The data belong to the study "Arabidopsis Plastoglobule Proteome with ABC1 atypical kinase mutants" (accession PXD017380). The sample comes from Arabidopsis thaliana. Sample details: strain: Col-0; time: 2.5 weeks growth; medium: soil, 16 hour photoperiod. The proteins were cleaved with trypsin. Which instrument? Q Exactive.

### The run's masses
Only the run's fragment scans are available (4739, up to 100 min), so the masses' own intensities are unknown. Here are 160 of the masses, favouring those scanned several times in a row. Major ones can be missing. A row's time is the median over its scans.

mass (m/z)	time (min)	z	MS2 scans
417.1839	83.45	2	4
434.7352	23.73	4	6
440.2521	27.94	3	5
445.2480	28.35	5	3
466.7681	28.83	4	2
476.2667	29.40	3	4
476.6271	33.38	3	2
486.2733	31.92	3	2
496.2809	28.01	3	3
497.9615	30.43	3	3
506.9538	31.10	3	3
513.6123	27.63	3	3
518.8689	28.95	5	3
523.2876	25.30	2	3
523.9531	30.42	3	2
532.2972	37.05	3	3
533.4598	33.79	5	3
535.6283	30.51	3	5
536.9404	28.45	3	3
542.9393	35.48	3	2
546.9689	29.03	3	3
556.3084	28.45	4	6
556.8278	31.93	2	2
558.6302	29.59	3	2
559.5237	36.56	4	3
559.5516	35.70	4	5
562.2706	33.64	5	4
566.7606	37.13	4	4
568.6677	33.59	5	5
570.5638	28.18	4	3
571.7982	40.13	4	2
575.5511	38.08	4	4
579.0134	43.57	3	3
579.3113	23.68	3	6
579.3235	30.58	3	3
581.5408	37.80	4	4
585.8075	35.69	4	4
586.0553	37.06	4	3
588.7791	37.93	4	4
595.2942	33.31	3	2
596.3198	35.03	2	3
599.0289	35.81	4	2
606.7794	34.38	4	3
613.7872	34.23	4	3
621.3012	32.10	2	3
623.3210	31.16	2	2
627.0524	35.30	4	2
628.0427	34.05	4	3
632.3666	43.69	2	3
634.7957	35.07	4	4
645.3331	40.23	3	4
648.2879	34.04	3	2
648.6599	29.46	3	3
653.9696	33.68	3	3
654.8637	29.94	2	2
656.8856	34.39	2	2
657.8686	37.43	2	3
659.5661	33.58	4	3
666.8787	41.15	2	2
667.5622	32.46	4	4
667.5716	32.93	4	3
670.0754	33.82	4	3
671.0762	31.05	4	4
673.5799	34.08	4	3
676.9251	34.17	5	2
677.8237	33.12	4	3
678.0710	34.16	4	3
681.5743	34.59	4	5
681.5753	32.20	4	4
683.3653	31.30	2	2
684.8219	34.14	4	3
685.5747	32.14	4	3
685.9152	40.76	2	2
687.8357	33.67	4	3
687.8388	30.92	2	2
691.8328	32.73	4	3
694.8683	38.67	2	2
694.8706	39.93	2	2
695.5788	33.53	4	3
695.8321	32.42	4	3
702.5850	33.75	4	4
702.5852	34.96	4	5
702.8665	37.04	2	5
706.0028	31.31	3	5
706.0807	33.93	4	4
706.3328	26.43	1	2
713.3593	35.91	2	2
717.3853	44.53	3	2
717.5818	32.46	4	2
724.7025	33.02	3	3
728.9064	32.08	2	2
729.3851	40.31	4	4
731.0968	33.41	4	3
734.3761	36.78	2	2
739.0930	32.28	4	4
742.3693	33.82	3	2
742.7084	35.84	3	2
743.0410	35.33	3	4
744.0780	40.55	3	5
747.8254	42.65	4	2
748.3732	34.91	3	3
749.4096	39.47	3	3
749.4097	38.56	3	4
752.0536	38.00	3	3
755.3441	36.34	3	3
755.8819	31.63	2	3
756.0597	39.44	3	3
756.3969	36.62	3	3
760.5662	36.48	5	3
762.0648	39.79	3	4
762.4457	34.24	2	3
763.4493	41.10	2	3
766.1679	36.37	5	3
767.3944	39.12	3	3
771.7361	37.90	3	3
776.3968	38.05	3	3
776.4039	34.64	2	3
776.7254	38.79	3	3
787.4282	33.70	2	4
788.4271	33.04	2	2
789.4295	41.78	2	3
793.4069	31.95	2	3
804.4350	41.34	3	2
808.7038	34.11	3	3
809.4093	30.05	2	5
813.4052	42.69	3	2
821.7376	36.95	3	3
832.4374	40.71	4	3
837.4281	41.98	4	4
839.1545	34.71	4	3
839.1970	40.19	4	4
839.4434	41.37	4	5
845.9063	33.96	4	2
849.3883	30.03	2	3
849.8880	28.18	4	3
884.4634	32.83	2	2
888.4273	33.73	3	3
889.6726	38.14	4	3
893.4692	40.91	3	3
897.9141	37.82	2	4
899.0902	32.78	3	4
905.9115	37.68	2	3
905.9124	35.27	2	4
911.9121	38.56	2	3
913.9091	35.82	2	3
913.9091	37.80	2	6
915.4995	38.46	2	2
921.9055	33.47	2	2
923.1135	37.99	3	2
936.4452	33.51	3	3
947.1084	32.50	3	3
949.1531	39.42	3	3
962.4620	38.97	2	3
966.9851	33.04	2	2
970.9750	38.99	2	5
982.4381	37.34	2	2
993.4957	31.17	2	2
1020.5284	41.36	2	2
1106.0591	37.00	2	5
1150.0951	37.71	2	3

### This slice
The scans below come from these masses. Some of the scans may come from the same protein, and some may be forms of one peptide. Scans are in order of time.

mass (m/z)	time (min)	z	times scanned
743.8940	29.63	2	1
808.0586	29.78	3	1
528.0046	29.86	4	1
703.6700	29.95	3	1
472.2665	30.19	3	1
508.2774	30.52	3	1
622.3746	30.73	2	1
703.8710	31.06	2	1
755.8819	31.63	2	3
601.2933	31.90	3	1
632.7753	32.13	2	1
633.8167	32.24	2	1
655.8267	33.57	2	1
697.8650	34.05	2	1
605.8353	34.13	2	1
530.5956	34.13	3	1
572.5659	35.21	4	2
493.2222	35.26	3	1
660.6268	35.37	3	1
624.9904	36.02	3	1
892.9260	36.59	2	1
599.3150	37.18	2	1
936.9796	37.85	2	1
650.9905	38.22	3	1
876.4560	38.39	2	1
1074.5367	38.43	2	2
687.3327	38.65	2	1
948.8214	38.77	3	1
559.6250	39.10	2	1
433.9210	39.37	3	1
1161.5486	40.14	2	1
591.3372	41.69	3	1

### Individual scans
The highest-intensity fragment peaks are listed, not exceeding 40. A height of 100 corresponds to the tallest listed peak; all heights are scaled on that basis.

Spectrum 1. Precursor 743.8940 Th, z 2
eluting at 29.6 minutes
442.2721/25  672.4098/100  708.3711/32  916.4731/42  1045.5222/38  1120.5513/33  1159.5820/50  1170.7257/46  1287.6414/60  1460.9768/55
Putative peptide: AKELEEDPISLSR
Est. probability: 0.90
Fragment assignments:
442.2721/25[b4]  672.4098/100[y6]  708.3711/32[y12++]  916.4731/42[y8]  1045.5222/38[y9]  1120.5513/33[n/a]  1159.5820/50[n/a]  1170.7257/46[n/a]  1287.6414/60[y11]  1460.9768/55[n/a]

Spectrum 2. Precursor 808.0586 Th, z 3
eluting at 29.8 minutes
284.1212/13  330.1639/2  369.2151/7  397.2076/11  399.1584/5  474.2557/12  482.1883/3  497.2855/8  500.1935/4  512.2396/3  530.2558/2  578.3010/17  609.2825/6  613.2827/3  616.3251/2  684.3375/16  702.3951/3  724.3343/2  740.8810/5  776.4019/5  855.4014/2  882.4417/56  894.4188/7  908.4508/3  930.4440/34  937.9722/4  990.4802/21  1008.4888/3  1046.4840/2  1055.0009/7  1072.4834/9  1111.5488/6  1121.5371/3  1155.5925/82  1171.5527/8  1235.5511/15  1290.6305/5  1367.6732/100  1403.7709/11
Putative peptide: AELESEPDAIPDPKPETEPETK
Est. probability: 0.99
Fragment assignments:
284.1212/13[n/a]  330.1639/2[n/a]  369.2151/7[n/a]  397.2076/11[PDAI internal]  399.1584/5[n/a]  474.2557/12[y4]  482.1883/3[n/a]  497.2855/8[n/a]  500.1935/4[n/a]  512.2396/3[b5-H2O]  530.2558/2[n/a]  578.3010/17[y10++]  609.2825/6[n/a]  613.2827/3[n/a]  616.3251/2[n/a]  684.3375/16[y12++]  702.3951/3[n/a]  724.3343/2[n/a]  740.8810/5[y13++]  776.4019/5[y14++]  855.4014/2[n/a]  882.4417/56[y16++]  894.4188/7[n/a]  908.4508/3[n/a]  930.4440/34[y8]  937.9722/4[n/a]  990.4802/21[y18++]  1008.4888/3[n/a]  1046.4840/2[y19-NH3++]  1055.0009/7[y19++]  1072.4834/9[n/a]  1111.5488/6[y20++]  1121.5371/3[n/a]  1155.5925/82[y10]  1171.5527/8[n/a]  1235.5511/15[n/a]  1290.6305/5[n/a]  1367.6732/100[y12]  1403.7709/11[n/a]

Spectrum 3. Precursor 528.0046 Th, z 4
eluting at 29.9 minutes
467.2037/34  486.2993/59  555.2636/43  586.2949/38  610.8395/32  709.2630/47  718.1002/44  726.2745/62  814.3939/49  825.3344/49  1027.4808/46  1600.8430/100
Putative peptide: GEDHATDVLSM(+15.99)SQHVPELK
Est. probability: 0.60
Fragment assignments:
467.2037/34[n/a]  486.2993/59[y4]  555.2636/43[n/a]  586.2949/38[y10++]  610.8395/32[n/a]  709.2630/47[n/a]  718.1002/44[n/a]  726.2745/62[b7]  814.3939/49[n/a]  825.3344/49[b8]  1027.4808/46[n/a]  1600.8430/100[n/a]

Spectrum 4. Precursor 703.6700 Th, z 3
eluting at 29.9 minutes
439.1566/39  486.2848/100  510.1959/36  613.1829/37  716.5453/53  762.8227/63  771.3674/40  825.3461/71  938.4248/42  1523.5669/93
Putative peptide: GEDHATDVLSM(+15.99)SQHVPELK
Est. probability: 0.90
Fragment assignments:
439.1566/39[b4]  486.2848/100[y4]  510.1959/36[b5]  613.1829/37[n/a]  716.5453/53[n/a]  762.8227/63[b14++]  771.3674/40[n/a]  825.3461/71[b8]  938.4248/42[b9]  1523.5669/93[n/a]

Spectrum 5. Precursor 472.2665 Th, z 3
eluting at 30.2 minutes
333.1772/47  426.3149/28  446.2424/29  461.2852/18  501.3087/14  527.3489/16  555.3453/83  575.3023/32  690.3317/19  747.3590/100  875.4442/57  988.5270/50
Putative peptide: KVVVELGDEIDAK
Est. probability: 0.99
Fragment assignments:
333.1772/47[y3]  426.3149/28[b4]  446.2424/29[n/a]  461.2852/18[n/a]  501.3087/14[n/a]  527.3489/16[n/a]  555.3453/83[b5]  575.3023/32[y5]  690.3317/19[y6]  747.3590/100[y7]  875.4442/57[n/a]  988.5270/50[n/a]

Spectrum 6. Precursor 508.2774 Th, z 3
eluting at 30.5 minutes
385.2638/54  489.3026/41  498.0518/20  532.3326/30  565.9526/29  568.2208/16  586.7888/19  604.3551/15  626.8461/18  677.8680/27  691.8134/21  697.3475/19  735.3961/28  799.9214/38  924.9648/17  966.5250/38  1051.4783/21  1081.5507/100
Putative peptide: LNTLDSYNIVDKK
Est. probability: 0.90
Fragment assignments:
385.2638/54[n/a]  489.3026/41[y4]  498.0518/20[n/a]  532.3326/30[n/a]  565.9526/29[n/a]  568.2208/16[n/a]  586.7888/19[n/a]  604.3551/15[n/a]  626.8461/18[n/a]  677.8680/27[n/a]  691.8134/21[n/a]  697.3475/19[n/a]  735.3961/28[n/a]  799.9214/38[n/a]  924.9648/17[n/a]  966.5250/38[y8]  1051.4783/21[n/a]  1081.5507/100[y9]

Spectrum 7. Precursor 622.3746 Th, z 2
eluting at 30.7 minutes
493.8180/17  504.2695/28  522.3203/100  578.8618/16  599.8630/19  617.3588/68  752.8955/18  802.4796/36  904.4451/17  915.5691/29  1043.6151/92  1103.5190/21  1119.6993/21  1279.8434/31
Putative peptide: SLGALK(+57.02)IVTER
Est. probability: 0.90
Fragment assignments:
493.8180/17[n/a]  504.2695/28[y4]  522.3203/100[y9++]  578.8618/16[y10++]  599.8630/19[n/a]  617.3588/68[y5]  752.8955/18[n/a]  802.4796/36[y6]  904.4451/17[n/a]  915.5691/29[y7]  1043.6151/92[y9]  1103.5190/21[n/a]  1119.6993/21[n/a]  1279.8434/31[n/a]

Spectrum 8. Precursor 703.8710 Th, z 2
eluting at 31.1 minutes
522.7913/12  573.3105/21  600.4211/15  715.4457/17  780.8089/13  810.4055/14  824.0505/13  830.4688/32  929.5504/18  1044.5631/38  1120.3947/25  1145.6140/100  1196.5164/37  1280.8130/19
Putative peptide: NFTDVDDKIIAR
Est. probability: 0.99
Fragment assignments:
522.7913/12[y9++]  573.3105/21[y10++]  600.4211/15[y5]  715.4457/17[y6]  780.8089/13[n/a]  810.4055/14[n/a]  824.0505/13[n/a]  830.4688/32[y7]  929.5504/18[y8]  1044.5631/38[y9]  1120.3947/25[n/a]  1145.6140/100[y10]  1196.5164/37[n/a]  1280.8130/19[n/a]

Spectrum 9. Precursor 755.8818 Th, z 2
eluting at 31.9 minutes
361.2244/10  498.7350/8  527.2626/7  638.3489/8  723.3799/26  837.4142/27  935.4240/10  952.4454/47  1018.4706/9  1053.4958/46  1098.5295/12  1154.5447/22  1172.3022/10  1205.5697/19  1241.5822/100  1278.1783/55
Putative peptide: GIVSTTN(+0.98)NGGFTSVR
Est. probability: 0.85
Could also be: GIVSTTNN(+0.98)GGFTSVR (confidence 0.15)
Fragment assignments, taking the likeliest candidate:
361.2244/10[y3]  498.7350/8[n/a]  527.2626/7[n/a]  638.3489/8[n/a]  723.3799/26[y7]  837.4142/27[y8]  935.4240/10[y9-NH3]  952.4454/47[y9]  1018.4706/9[n/a]  1053.4958/46[y10]  1098.5295/12[n/a]  1154.5447/22[y11]  1172.3022/10[n/a]  1205.5697/19[n/a]  1241.5822/100[y12]  1278.1783/55[n/a]

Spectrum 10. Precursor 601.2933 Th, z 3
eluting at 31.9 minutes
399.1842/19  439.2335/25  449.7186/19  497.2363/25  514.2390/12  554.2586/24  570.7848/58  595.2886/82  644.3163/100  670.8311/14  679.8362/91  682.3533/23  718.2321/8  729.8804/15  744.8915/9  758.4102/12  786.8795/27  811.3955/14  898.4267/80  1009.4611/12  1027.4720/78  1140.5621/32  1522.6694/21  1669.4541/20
Putative peptide: QTDVAFLESEKDTYR
Est. probability: 0.99
Fragment assignments:
399.1842/19[n/a]  439.2335/25[y3]  449.7186/19[y7++]  497.2363/25[b5-H2O]  514.2390/12[y8++]  554.2586/24[y4]  570.7848/58[y9++]  595.2886/82[p-H2O+++]  644.3163/100[y10++]  670.8311/14[y11-H2O++]  679.8362/91[y11++]  682.3533/23[y5]  718.2321/8[n/a]  729.8804/15[n/a]  744.8915/9[n/a]  758.4102/12[n/a]  786.8795/27[y13++]  811.3955/14[y6]  898.4267/80[y7]  1009.4611/12[y8-H2O]  1027.4720/78[y8]  1140.5621/32[y9]  1522.6694/21[n/a]  1669.4541/20[n/a]

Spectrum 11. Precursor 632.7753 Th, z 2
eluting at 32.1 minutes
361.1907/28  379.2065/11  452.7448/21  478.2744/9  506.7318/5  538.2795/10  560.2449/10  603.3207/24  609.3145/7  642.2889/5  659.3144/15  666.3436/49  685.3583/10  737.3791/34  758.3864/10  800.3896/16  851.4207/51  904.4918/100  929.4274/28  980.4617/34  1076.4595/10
Putative peptide: STM(+15.99)EDFYDIK
Est. probability: 0.99
Fragment assignments:
361.1907/28[n/a]  379.2065/11[n/a]  452.7448/21[n/a]  478.2744/9[n/a]  506.7318/5[n/a]  538.2795/10[y4]  560.2449/10[n/a]  603.3207/24[n/a]  609.3145/7[n/a]  642.2889/5[n/a]  659.3144/15[n/a]  666.3436/49[n/a]  685.3583/10[y5]  737.3791/34[n/a]  758.3864/10[n/a]  800.3896/16[y6]  851.4207/51[n/a]  904.4918/100[n/a]  929.4274/28[y7]  980.4617/34[n/a]  1076.4595/10[y8]

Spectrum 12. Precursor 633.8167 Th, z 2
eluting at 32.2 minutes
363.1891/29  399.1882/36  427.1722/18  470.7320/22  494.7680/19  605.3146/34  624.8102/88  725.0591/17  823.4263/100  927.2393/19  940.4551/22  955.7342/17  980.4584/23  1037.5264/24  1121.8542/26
Putative peptide: QTDVAFLESEK
Est. probability: 0.90
Fragment assignments:
363.1891/29[y3]  399.1882/36[n/a]  427.1722/18[n/a]  470.7320/22[n/a]  494.7680/19[n/a]  605.3146/34[y5]  624.8102/88[p-H2O++]  725.0591/17[n/a]  823.4263/100[y7]  927.2393/19[n/a]  940.4551/22[n/a]  955.7342/17[n/a]  980.4584/23[n/a]  1037.5264/24[y9]  1121.8542/26[n/a]

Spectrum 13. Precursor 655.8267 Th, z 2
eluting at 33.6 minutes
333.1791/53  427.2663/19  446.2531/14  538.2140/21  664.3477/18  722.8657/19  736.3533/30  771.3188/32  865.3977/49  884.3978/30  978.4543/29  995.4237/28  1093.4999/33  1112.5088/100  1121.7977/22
Putative peptide: VVVELGDEIDAK + an aluminium ion in place of three protons (+23.958 Da) (site open)
Est. probability: 0.90
Fragment assignments:
333.1791/53[y3]  427.2663/19[n/a]  446.2531/14[y4]  538.2140/21[n/a]  664.3477/18[n/a]  722.8657/19[n/a]  736.3533/30[b7]  771.3188/32[y7]  865.3977/49[b8]  884.3978/30[y8]  978.4543/29[b9]  995.4237/28[y9-H2O]  1093.4999/33[b10]  1112.5088/100[y10]  1121.7977/22[n/a]

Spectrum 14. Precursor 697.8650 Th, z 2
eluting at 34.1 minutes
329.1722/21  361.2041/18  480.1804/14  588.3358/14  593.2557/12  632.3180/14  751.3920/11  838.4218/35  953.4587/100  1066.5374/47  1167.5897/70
Against scan 6, this peptide measures about 128.09 Da lighter. Shifted by that mass: that scan's y4 to 361.20 (y3 here), y8 to 838.42 (y7 here), y9 to 953.46 (y8 here).
Putative peptide: LNTLDSYNIVDK
Est. probability: 0.99
Fragment assignments:
329.1722/21[n/a]  361.2041/18[y3]  480.1804/14[n/a]  588.3358/14[y5]  593.2557/12[n/a]  632.3180/14[y11-H2O++]  751.3920/11[y6]  838.4218/35[y7]  953.4587/100[y8]  1066.5374/47[y9]  1167.5897/70[y10]

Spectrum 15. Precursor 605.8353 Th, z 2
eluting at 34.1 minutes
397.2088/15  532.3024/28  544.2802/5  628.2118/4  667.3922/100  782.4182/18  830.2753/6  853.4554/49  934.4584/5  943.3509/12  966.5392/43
Putative peptide: FPIADPNLAPR
Est. probability: 0.99
Fragment assignments:
397.2088/15[PIAD internal]  532.3024/28[y10++]  544.2802/5[b5]  628.2118/4[n/a]  667.3922/100[y6]  782.4182/18[y7]  830.2753/6[n/a]  853.4554/49[y8]  934.4584/5[n/a]  943.3509/12[n/a]  966.5392/43[y9]

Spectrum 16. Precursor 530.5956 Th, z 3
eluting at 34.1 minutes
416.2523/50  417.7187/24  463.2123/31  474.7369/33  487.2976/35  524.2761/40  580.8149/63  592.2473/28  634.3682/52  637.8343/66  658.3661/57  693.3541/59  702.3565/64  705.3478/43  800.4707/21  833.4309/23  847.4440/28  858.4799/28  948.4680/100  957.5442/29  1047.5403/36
Putative peptide: DAENLVDKLEDNSK
Est. probability: 0.99
Fragment assignments:
416.2523/50[n/a]  417.7187/24[n/a]  463.2123/31[y4]  474.7369/33[y8++]  487.2976/35[n/a]  524.2761/40[y9++]  580.8149/63[y10++]  592.2473/28[y5]  634.3682/52[n/a]  637.8343/66[y11++]  658.3661/57[n/a]  693.3541/59[y12-H2O++]  702.3565/64[y12++]  705.3478/43[y6]  800.4707/21[n/a]  833.4309/23[y7]  847.4440/28[n/a]  858.4799/28[n/a]  948.4680/100[y8]  957.5442/29[n/a]  1047.5403/36[y9]

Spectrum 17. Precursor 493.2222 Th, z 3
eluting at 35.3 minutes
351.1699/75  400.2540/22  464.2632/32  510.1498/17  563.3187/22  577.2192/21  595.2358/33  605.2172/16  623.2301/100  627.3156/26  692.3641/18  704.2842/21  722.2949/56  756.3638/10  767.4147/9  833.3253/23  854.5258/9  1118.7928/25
Putative peptide: GDSPELVEYIGM(+15.99)K and an aluminium ion in place of three protons (+23.958 Da), position not fixed by the fragments
Est. probability: 0.40
Fragment assignments:
351.1699/75[y3]  400.2540/22[y4-CH4SO]  464.2632/32[n/a]  510.1498/17[b5]  563.3187/22[y5-CH4SO]  577.2192/21[n/a]  595.2358/33[a6]  605.2172/16[b6-H2O]  623.2301/100[b6]  627.3156/26[y5]  692.3641/18[y6-CH4SO]  704.2842/21[b7-H2O]  722.2949/56[b7]  756.3638/10[y6]  767.4147/9[n/a]  833.3253/23[b8-H2O]  854.5258/9[n/a]  1118.7928/25[n/a]

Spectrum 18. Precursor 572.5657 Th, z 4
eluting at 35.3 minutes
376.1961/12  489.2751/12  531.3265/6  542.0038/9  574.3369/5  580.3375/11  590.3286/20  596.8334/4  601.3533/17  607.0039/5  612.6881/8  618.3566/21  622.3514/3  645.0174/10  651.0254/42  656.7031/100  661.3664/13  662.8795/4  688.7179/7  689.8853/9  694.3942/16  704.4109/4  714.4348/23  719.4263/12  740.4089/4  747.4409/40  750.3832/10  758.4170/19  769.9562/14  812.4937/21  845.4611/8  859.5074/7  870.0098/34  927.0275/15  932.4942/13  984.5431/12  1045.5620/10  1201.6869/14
Putative peptide: unidentified

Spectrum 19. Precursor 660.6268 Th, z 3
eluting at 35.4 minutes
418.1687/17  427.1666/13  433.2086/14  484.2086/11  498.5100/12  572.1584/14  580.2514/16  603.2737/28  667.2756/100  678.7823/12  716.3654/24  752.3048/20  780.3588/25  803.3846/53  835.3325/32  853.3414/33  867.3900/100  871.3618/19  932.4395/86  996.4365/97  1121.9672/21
Putative peptide: TM(+15.99)EFSGTTIESLSM(+15.99)EER
Est. probability: 0.90
Fragment assignments:
418.1687/17[n/a]  427.1666/13[n/a]  433.2086/14[y3]  484.2086/11[n/a]  498.5100/12[n/a]  572.1584/14[n/a]  580.2514/16[y4]  603.2737/28[y5-CH4SO]  667.2756/100[y5]  678.7823/12[n/a]  716.3654/24[y6-CH4SO]  752.3048/20[b7-H2O]  780.3588/25[y6]  803.3846/53[n/a]  835.3325/32[n/a]  853.3414/33[b8-H2O]  867.3900/100[y7]  871.3618/19[b8]  932.4395/86[y8-CH4SO]  996.4365/97[y8]  1121.9672/21[n/a]

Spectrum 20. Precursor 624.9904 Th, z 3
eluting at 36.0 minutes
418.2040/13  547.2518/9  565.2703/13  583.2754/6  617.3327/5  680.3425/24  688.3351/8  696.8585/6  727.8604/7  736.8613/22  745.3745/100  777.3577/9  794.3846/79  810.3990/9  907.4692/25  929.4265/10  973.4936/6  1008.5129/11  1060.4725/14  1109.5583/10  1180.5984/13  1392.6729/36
Putative peptide: NGVIPPDATTLNYVENR
Est. probability: 0.99
Fragment assignments:
418.2040/13[y3]  547.2518/9[n/a]  565.2703/13[n/a]  583.2754/6[PPDATT internal]  617.3327/5[n/a]  680.3425/24[y5]  688.3351/8[y12-NH3++]  696.8585/6[n/a]  727.8604/7[n/a]  736.8613/22[y13-NH3++]  745.3745/100[y13++]  777.3577/9[y6-NH3]  794.3846/79[y6]  810.3990/9[n/a]  907.4692/25[y7]  929.4265/10[n/a]  973.4936/6[n/a]  1008.5129/11[y8]  1060.4725/14[n/a]  1109.5583/10[y9]  1180.5984/13[y10]  1392.6729/36[y12]

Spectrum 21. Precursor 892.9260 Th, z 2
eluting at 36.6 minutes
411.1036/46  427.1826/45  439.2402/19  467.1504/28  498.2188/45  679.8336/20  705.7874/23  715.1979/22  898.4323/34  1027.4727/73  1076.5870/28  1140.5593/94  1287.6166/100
Against scan 10, the neutral mass is about 17.02 Da lighter. Shared peaks include that scan's y7, y8, y9 and y11++.
Putative peptide: (-17.03)-QTDVAFLESEKDTYR
Est. probability: 0.90
Fragment assignments:
411.1036/46[n/a]  427.1826/45[b4]  439.2402/19[n/a]  467.1504/28[n/a]  498.2188/45[b5]  679.8336/20[y11++]  705.7874/23[n/a]  715.1979/22[n/a]  898.4323/34[y7]  1027.4727/73[y8]  1076.5870/28[n/a]  1140.5593/94[y9]  1287.6166/100[y10]

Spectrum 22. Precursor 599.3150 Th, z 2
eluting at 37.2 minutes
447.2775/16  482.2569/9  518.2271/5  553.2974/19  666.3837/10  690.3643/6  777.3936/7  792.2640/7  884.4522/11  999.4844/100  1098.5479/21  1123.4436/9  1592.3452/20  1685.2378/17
Putative peptide: VVDW(+31.99)LASTFK
Est. probability: 0.90
Fragment assignments:
447.2775/16[n/a]  482.2569/9[y4]  518.2271/5[DW(+31.99)LA internal]  553.2974/19[y5]  666.3837/10[y6]  690.3643/6[n/a]  777.3936/7[n/a]  792.2640/7[n/a]  884.4522/11[y7]  999.4844/100[y8]  1098.5479/21[y9]  1123.4436/9[n/a]  1592.3452/20[n/a]  1685.2378/17[n/a]

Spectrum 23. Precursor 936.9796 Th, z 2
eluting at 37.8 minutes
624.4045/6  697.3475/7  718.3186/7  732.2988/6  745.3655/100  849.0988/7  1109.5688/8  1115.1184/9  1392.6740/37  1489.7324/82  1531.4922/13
The same neutral mass as scan 20, in a different charge state, but 2 min later. The peaks in common include scan 20's y9, y12 and y13++.
Putative peptide: NGVIPPDATTLNYVENR
Est. probability: 0.60
Fragment assignments:
624.4045/6[n/a]  697.3475/7[n/a]  718.3186/7[n/a]  732.2988/6[n/a]  745.3655/100[y13++]  849.0988/7[n/a]  1109.5688/8[y9]  1115.1184/9[n/a]  1392.6740/37[y12]  1489.7324/82[y13]  1531.4922/13[n/a]

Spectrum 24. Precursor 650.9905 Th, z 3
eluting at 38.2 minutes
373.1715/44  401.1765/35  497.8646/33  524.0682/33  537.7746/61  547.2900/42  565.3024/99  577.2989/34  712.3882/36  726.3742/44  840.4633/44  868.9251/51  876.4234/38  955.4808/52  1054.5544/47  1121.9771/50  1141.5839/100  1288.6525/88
Putative peptide: VDGDIYFSVDKFPTYGK
Est. probability: 0.99
Fragment assignments:
373.1715/44[n/a]  401.1765/35[n/a]  497.8646/33[n/a]  524.0682/33[n/a]  537.7746/61[n/a]  547.2900/42[y5-H2O]  565.3024/99[y5]  577.2989/34[n/a]  712.3882/36[n/a]  726.3742/44[y12++]  840.4633/44[y7]  868.9251/51[y15++]  876.4234/38[n/a]  955.4808/52[y8]  1054.5544/47[y9]  1121.9771/50[n/a]  1141.5839/100[y10]  1288.6525/88[y11]

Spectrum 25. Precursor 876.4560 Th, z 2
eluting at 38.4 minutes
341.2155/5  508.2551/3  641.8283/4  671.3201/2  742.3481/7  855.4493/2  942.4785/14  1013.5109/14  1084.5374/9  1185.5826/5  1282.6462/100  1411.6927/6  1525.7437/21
Putative peptide: IINEPTAASLAYGFER
Est. probability: 0.99
Fragment assignments:
341.2155/5[b3]  508.2551/3[y4]  641.8283/4[y12++]  671.3201/2[y5]  742.3481/7[y6]  855.4493/2[y7]  942.4785/14[y8]  1013.5109/14[y9]  1084.5374/9[y10]  1185.5826/5[y11]  1282.6462/100[y12]  1411.6927/6[y13]  1525.7437/21[y14]

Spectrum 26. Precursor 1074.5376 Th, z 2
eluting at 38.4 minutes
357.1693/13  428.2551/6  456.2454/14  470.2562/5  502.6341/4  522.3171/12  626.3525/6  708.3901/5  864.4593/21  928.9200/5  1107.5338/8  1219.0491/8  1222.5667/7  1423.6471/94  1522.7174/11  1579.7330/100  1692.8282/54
Putative peptide: AVADVIGVSNDQDGVADAIYR
Est. probability: 0.90
Fragment assignments:
357.1693/13[n/a]  428.2551/6[n/a]  456.2454/14[b5]  470.2562/5[n/a]  502.6341/4[n/a]  522.3171/12[n/a]  626.3525/6[b7]  708.3901/5[n/a]  864.4593/21[y8]  928.9200/5[n/a]  1107.5338/8[y10]  1219.0491/8[n/a]  1222.5667/7[y11]  1423.6471/94[y13]  1522.7174/11[y14]  1579.7330/100[y15]  1692.8282/54[y16]

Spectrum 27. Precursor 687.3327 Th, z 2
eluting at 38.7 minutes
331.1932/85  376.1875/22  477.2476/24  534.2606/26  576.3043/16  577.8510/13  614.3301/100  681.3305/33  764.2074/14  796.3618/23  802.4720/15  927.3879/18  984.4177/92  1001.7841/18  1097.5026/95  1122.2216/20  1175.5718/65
Putative peptide: LYLGMDFGTSGGR
Est. probability: 0.99
Fragment assignments:
331.1932/85[n/a]  376.1875/22[y4]  477.2476/24[y5]  534.2606/26[y6]  576.3043/16[n/a]  577.8510/13[n/a]  614.3301/100[n/a]  681.3305/33[y7]  764.2074/14[n/a]  796.3618/23[y8]  802.4720/15[n/a]  927.3879/18[y9]  984.4177/92[y10]  1001.7841/18[n/a]  1097.5026/95[y11]  1122.2216/20[n/a]  1175.5718/65[n/a]

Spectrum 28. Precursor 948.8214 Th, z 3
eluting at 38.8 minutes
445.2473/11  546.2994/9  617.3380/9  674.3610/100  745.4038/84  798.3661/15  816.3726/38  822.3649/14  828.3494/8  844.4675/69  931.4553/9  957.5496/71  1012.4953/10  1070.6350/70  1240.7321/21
Putative peptide: LTNGATEEPVAEM(+15.99)GTSGIILVAGATGGVGR
Est. probability: 0.90
Fragment assignments:
445.2473/11[y5]  546.2994/9[y6]  617.3380/9[y7]  674.3610/100[y8]  745.4038/84[y9]  798.3661/15[b8-H2O]  816.3726/38[b8]  822.3649/14[n/a]  828.3494/8[n/a]  844.4675/69[y10]  931.4553/9[n/a]  957.5496/71[y11]  1012.4953/10[b10]  1070.6350/70[y12]  1240.7321/21[y14]

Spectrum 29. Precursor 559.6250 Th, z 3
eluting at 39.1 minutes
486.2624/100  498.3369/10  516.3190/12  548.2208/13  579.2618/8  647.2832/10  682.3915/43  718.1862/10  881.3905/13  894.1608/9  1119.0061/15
Putative peptide: VWM(+15.99)DVYALPVPGAGGK picked at isotope +1
Est. probability: 0.60
Could also be: VW(+15.99)MDVYALPVPGAGGK picked at isotope +1 (confidence 0.30)
Fragment assignments, taking the likeliest candidate:
486.2624/100[n/a]  498.3369/10[n/a]  516.3190/12[n/a]  548.2208/13[b4]  579.2618/8[n/a]  647.2832/10[b5]  682.3915/43[y8]  718.1862/10[n/a]  881.3905/13[b7]  894.1608/9[n/a]  1119.0061/15[n/a]

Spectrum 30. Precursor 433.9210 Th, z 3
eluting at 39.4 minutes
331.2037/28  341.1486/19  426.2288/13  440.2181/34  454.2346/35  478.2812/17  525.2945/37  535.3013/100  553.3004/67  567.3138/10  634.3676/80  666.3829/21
Putative peptide: VPENIIVGFVGR
Est. probability: 0.99
Fragment assignments:
331.2037/28[y3]  341.1486/19[PEN internal]  426.2288/13[n/a]  440.2181/34[b4]  454.2346/35[PENI internal]  478.2812/17[y4]  525.2945/37[n/a]  535.3013/100[y5]  553.3004/67[b5]  567.3138/10[PENII internal]  634.3676/80[y6]  666.3829/21[b6]

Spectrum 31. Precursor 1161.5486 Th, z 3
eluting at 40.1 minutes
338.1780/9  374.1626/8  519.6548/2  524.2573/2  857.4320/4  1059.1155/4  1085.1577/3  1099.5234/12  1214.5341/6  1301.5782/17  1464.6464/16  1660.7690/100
Putative peptide: ATTLNYVENRTSVPFEPVYSDGNASFVADYR
Est. probability: 0.60
Fragment assignments:
338.1780/9[y2]  374.1626/8[n/a]  519.6548/2[n/a]  524.2573/2[y4]  857.4320/4[y7]  1059.1155/4[n/a]  1085.1577/3[n/a]  1099.5234/12[y10]  1214.5341/6[y11]  1301.5782/17[y12]  1464.6464/16[y13]  1660.7690/100[y15]

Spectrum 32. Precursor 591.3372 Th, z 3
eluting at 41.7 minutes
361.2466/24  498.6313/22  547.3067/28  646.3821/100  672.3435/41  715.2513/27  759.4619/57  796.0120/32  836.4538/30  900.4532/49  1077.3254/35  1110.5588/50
Putative peptide: KM(+15.99)LGPEIDLIVADITK
Est. probability: 0.90
Fragment assignments:
361.2466/24[y3]  498.6313/22[n/a]  547.3067/28[y5]  646.3821/100[y6]  672.3435/41[b6]  715.2513/27[n/a]  759.4619/57[y7]  796.0120/32[n/a]  836.4538/30[b8-CH4SO]  900.4532/49[b8]  1077.3254/35[n/a]  1110.5588/50[n/a]

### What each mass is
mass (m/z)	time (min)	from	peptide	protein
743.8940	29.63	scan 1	AKELEEDPISLSR	SYCO
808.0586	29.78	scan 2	AELESEPDAIPDPKPETEPETK	At5g53140
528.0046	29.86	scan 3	GEDHATDVLSM(+15.99)SQHVPELK (uncertain)	YBEY, if the peptide is right
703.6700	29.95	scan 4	GEDHATDVLSM(+15.99)SQHVPELK	YBEY
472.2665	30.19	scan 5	KVVVELGDEIDAK	TIG
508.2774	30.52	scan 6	LNTLDSYNIVDKK	NSP1 (or a close relative)
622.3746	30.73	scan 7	SLGALK(+57.02)IVTER	TIG
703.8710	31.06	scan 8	NFTDVDDKIIAR	SYCO
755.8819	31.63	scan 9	GIVSTTN(+0.98)NGGFTSVR (site uncertain)	NAD(P)-binding Rossmann-fold superfamily protein (F4JRN8)
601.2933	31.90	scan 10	QTDVAFLESEKDTYR	At5g53140
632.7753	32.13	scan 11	STM(+15.99)EDFYDIK	At5g53140
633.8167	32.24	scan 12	QTDVAFLESEK	At5g53140
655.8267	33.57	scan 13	VVVELGDEIDAK plus an aluminium ion in place of three protons (+23.958 Da), site not determined	TIG
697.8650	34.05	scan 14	LNTLDSYNIVDK	NSP1 (or a close relative)
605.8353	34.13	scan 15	FPIADPNLAPR	XK1
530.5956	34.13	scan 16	DAENLVDKLEDNSK	At3g49140
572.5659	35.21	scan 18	no label	-
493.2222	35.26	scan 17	GDSPELVEYIGM(+15.99)K and an aluminium ion in place of three protons (+23.958 Da), position not fixed by the fragments (only a guess)	NAD(P)-binding Rossmann-fold superfamily protein (F4JRN8), if the peptide is right
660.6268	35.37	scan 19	TM(+15.99)EFSGTTIESLSM(+15.99)EER	IIL1
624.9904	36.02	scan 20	NGVIPPDATTLNYVENR	IIL1
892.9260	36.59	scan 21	(-17.03)-QTDVAFLESEKDTYR	At5g53140
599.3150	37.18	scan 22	VVDW(+31.99)LASTFK	HSP70-7
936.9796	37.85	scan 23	NGVIPPDATTLNYVENR (uncertain)	IIL1, if the peptide is right
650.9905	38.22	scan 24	VDGDIYFSVDKFPTYGK	SYCO
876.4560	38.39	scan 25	IINEPTAASLAYGFER	HSP70-7
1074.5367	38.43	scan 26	AVADVIGVSNDQDGVADAIYR	YBEY
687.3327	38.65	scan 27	LYLGMDFGTSGGR	XK1
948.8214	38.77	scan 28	LTNGATEEPVAEM(+15.99)GTSGIILVAGATGGVGR	NAD(P)-binding Rossmann-fold superfamily protein (F4JRN8)
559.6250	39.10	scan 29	VWM(+15.99)DVYALPVPGAGGK picked at isotope +1 (site uncertain)	IIL1
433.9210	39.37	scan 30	VPENIIVGFVGR	TIG
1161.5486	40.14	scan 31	ATTLNYVENRTSVPFEPVYSDGNASFVADYR (uncertain)	IIL1, if the peptide is right
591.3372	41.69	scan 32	KM(+15.99)LGPEIDLIVADITK	NAD(P)-binding Rossmann-fold superfamily protein (F4JRN8)

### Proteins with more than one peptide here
- Scans 1, 8 and 24: 3 peptides of Cysteine--tRNA ligase, chloroplastic/mitochondrial (SYCO, F4IPY2). These scans cover residues 129-153 and 200-216 of its 563 residues.
- Scans 2, 10, 11, 12 and 21: 4 peptides of Probable protein phosphatase 2C 76 (At5g53140, Q94AT1). These scans cover residues 112-121, 176-190 and 393-414 of its 420 residues.
- Scans 4 and 26: 2 peptides of Endoribonuclease YBEY, chloroplastic (YBEY, Q8L5Z4). These scans cover residues 185-203 and 561-581 of its 584 residues. Scan 3 may belong here too.
- Scans 5, 7, 13 and 30: 4 peptides of Trigger factor-like protein TIG, Chloroplastic (TIG, Q8S9L5). These scans cover residues 145-156, 231-243 and 256-266 of its 547 residues.
- Scans 6 and 14: 2 peptides of Thiohydroximate-O-sulfate sulfur/sulfate-lyase (nitrile-forming) NSP1 (NSP1, Q9SDM9). These scans cover residues 293-305 of its 470 residues. Each could also come from a close relative.
- Scans 9, 28 and 32: 3 peptides of NAD(P)-binding Rossmann-fold superfamily protein (At4g18810, F4JRN8). These scans cover residues 107-136, 161-176 and 302-316 of its 627 residues. Scan 17 may belong here too.
- Scans 15 and 27: 2 peptides of D-ribulose kinase (XK1, Q8L794). These scans cover residues 55-67 and 377-387 of its 478 residues.
- Scans 19, 20 and 29: 3 peptides of 3-isopropylmalate dehydratase large subunit, chloroplastic (IIL1, Q94AR8). These scans cover residues 271-287, 301-317 and 411-426 of its 509 residues. Scans 23 and 31 may belong here too.
- Scans 22 and 25: 2 peptides of Heat shock 70 kDa protein 7, chloroplastic (HSP70-7, Q9LTX9). These scans cover residues 244-259 and 307-316 of its 718 residues.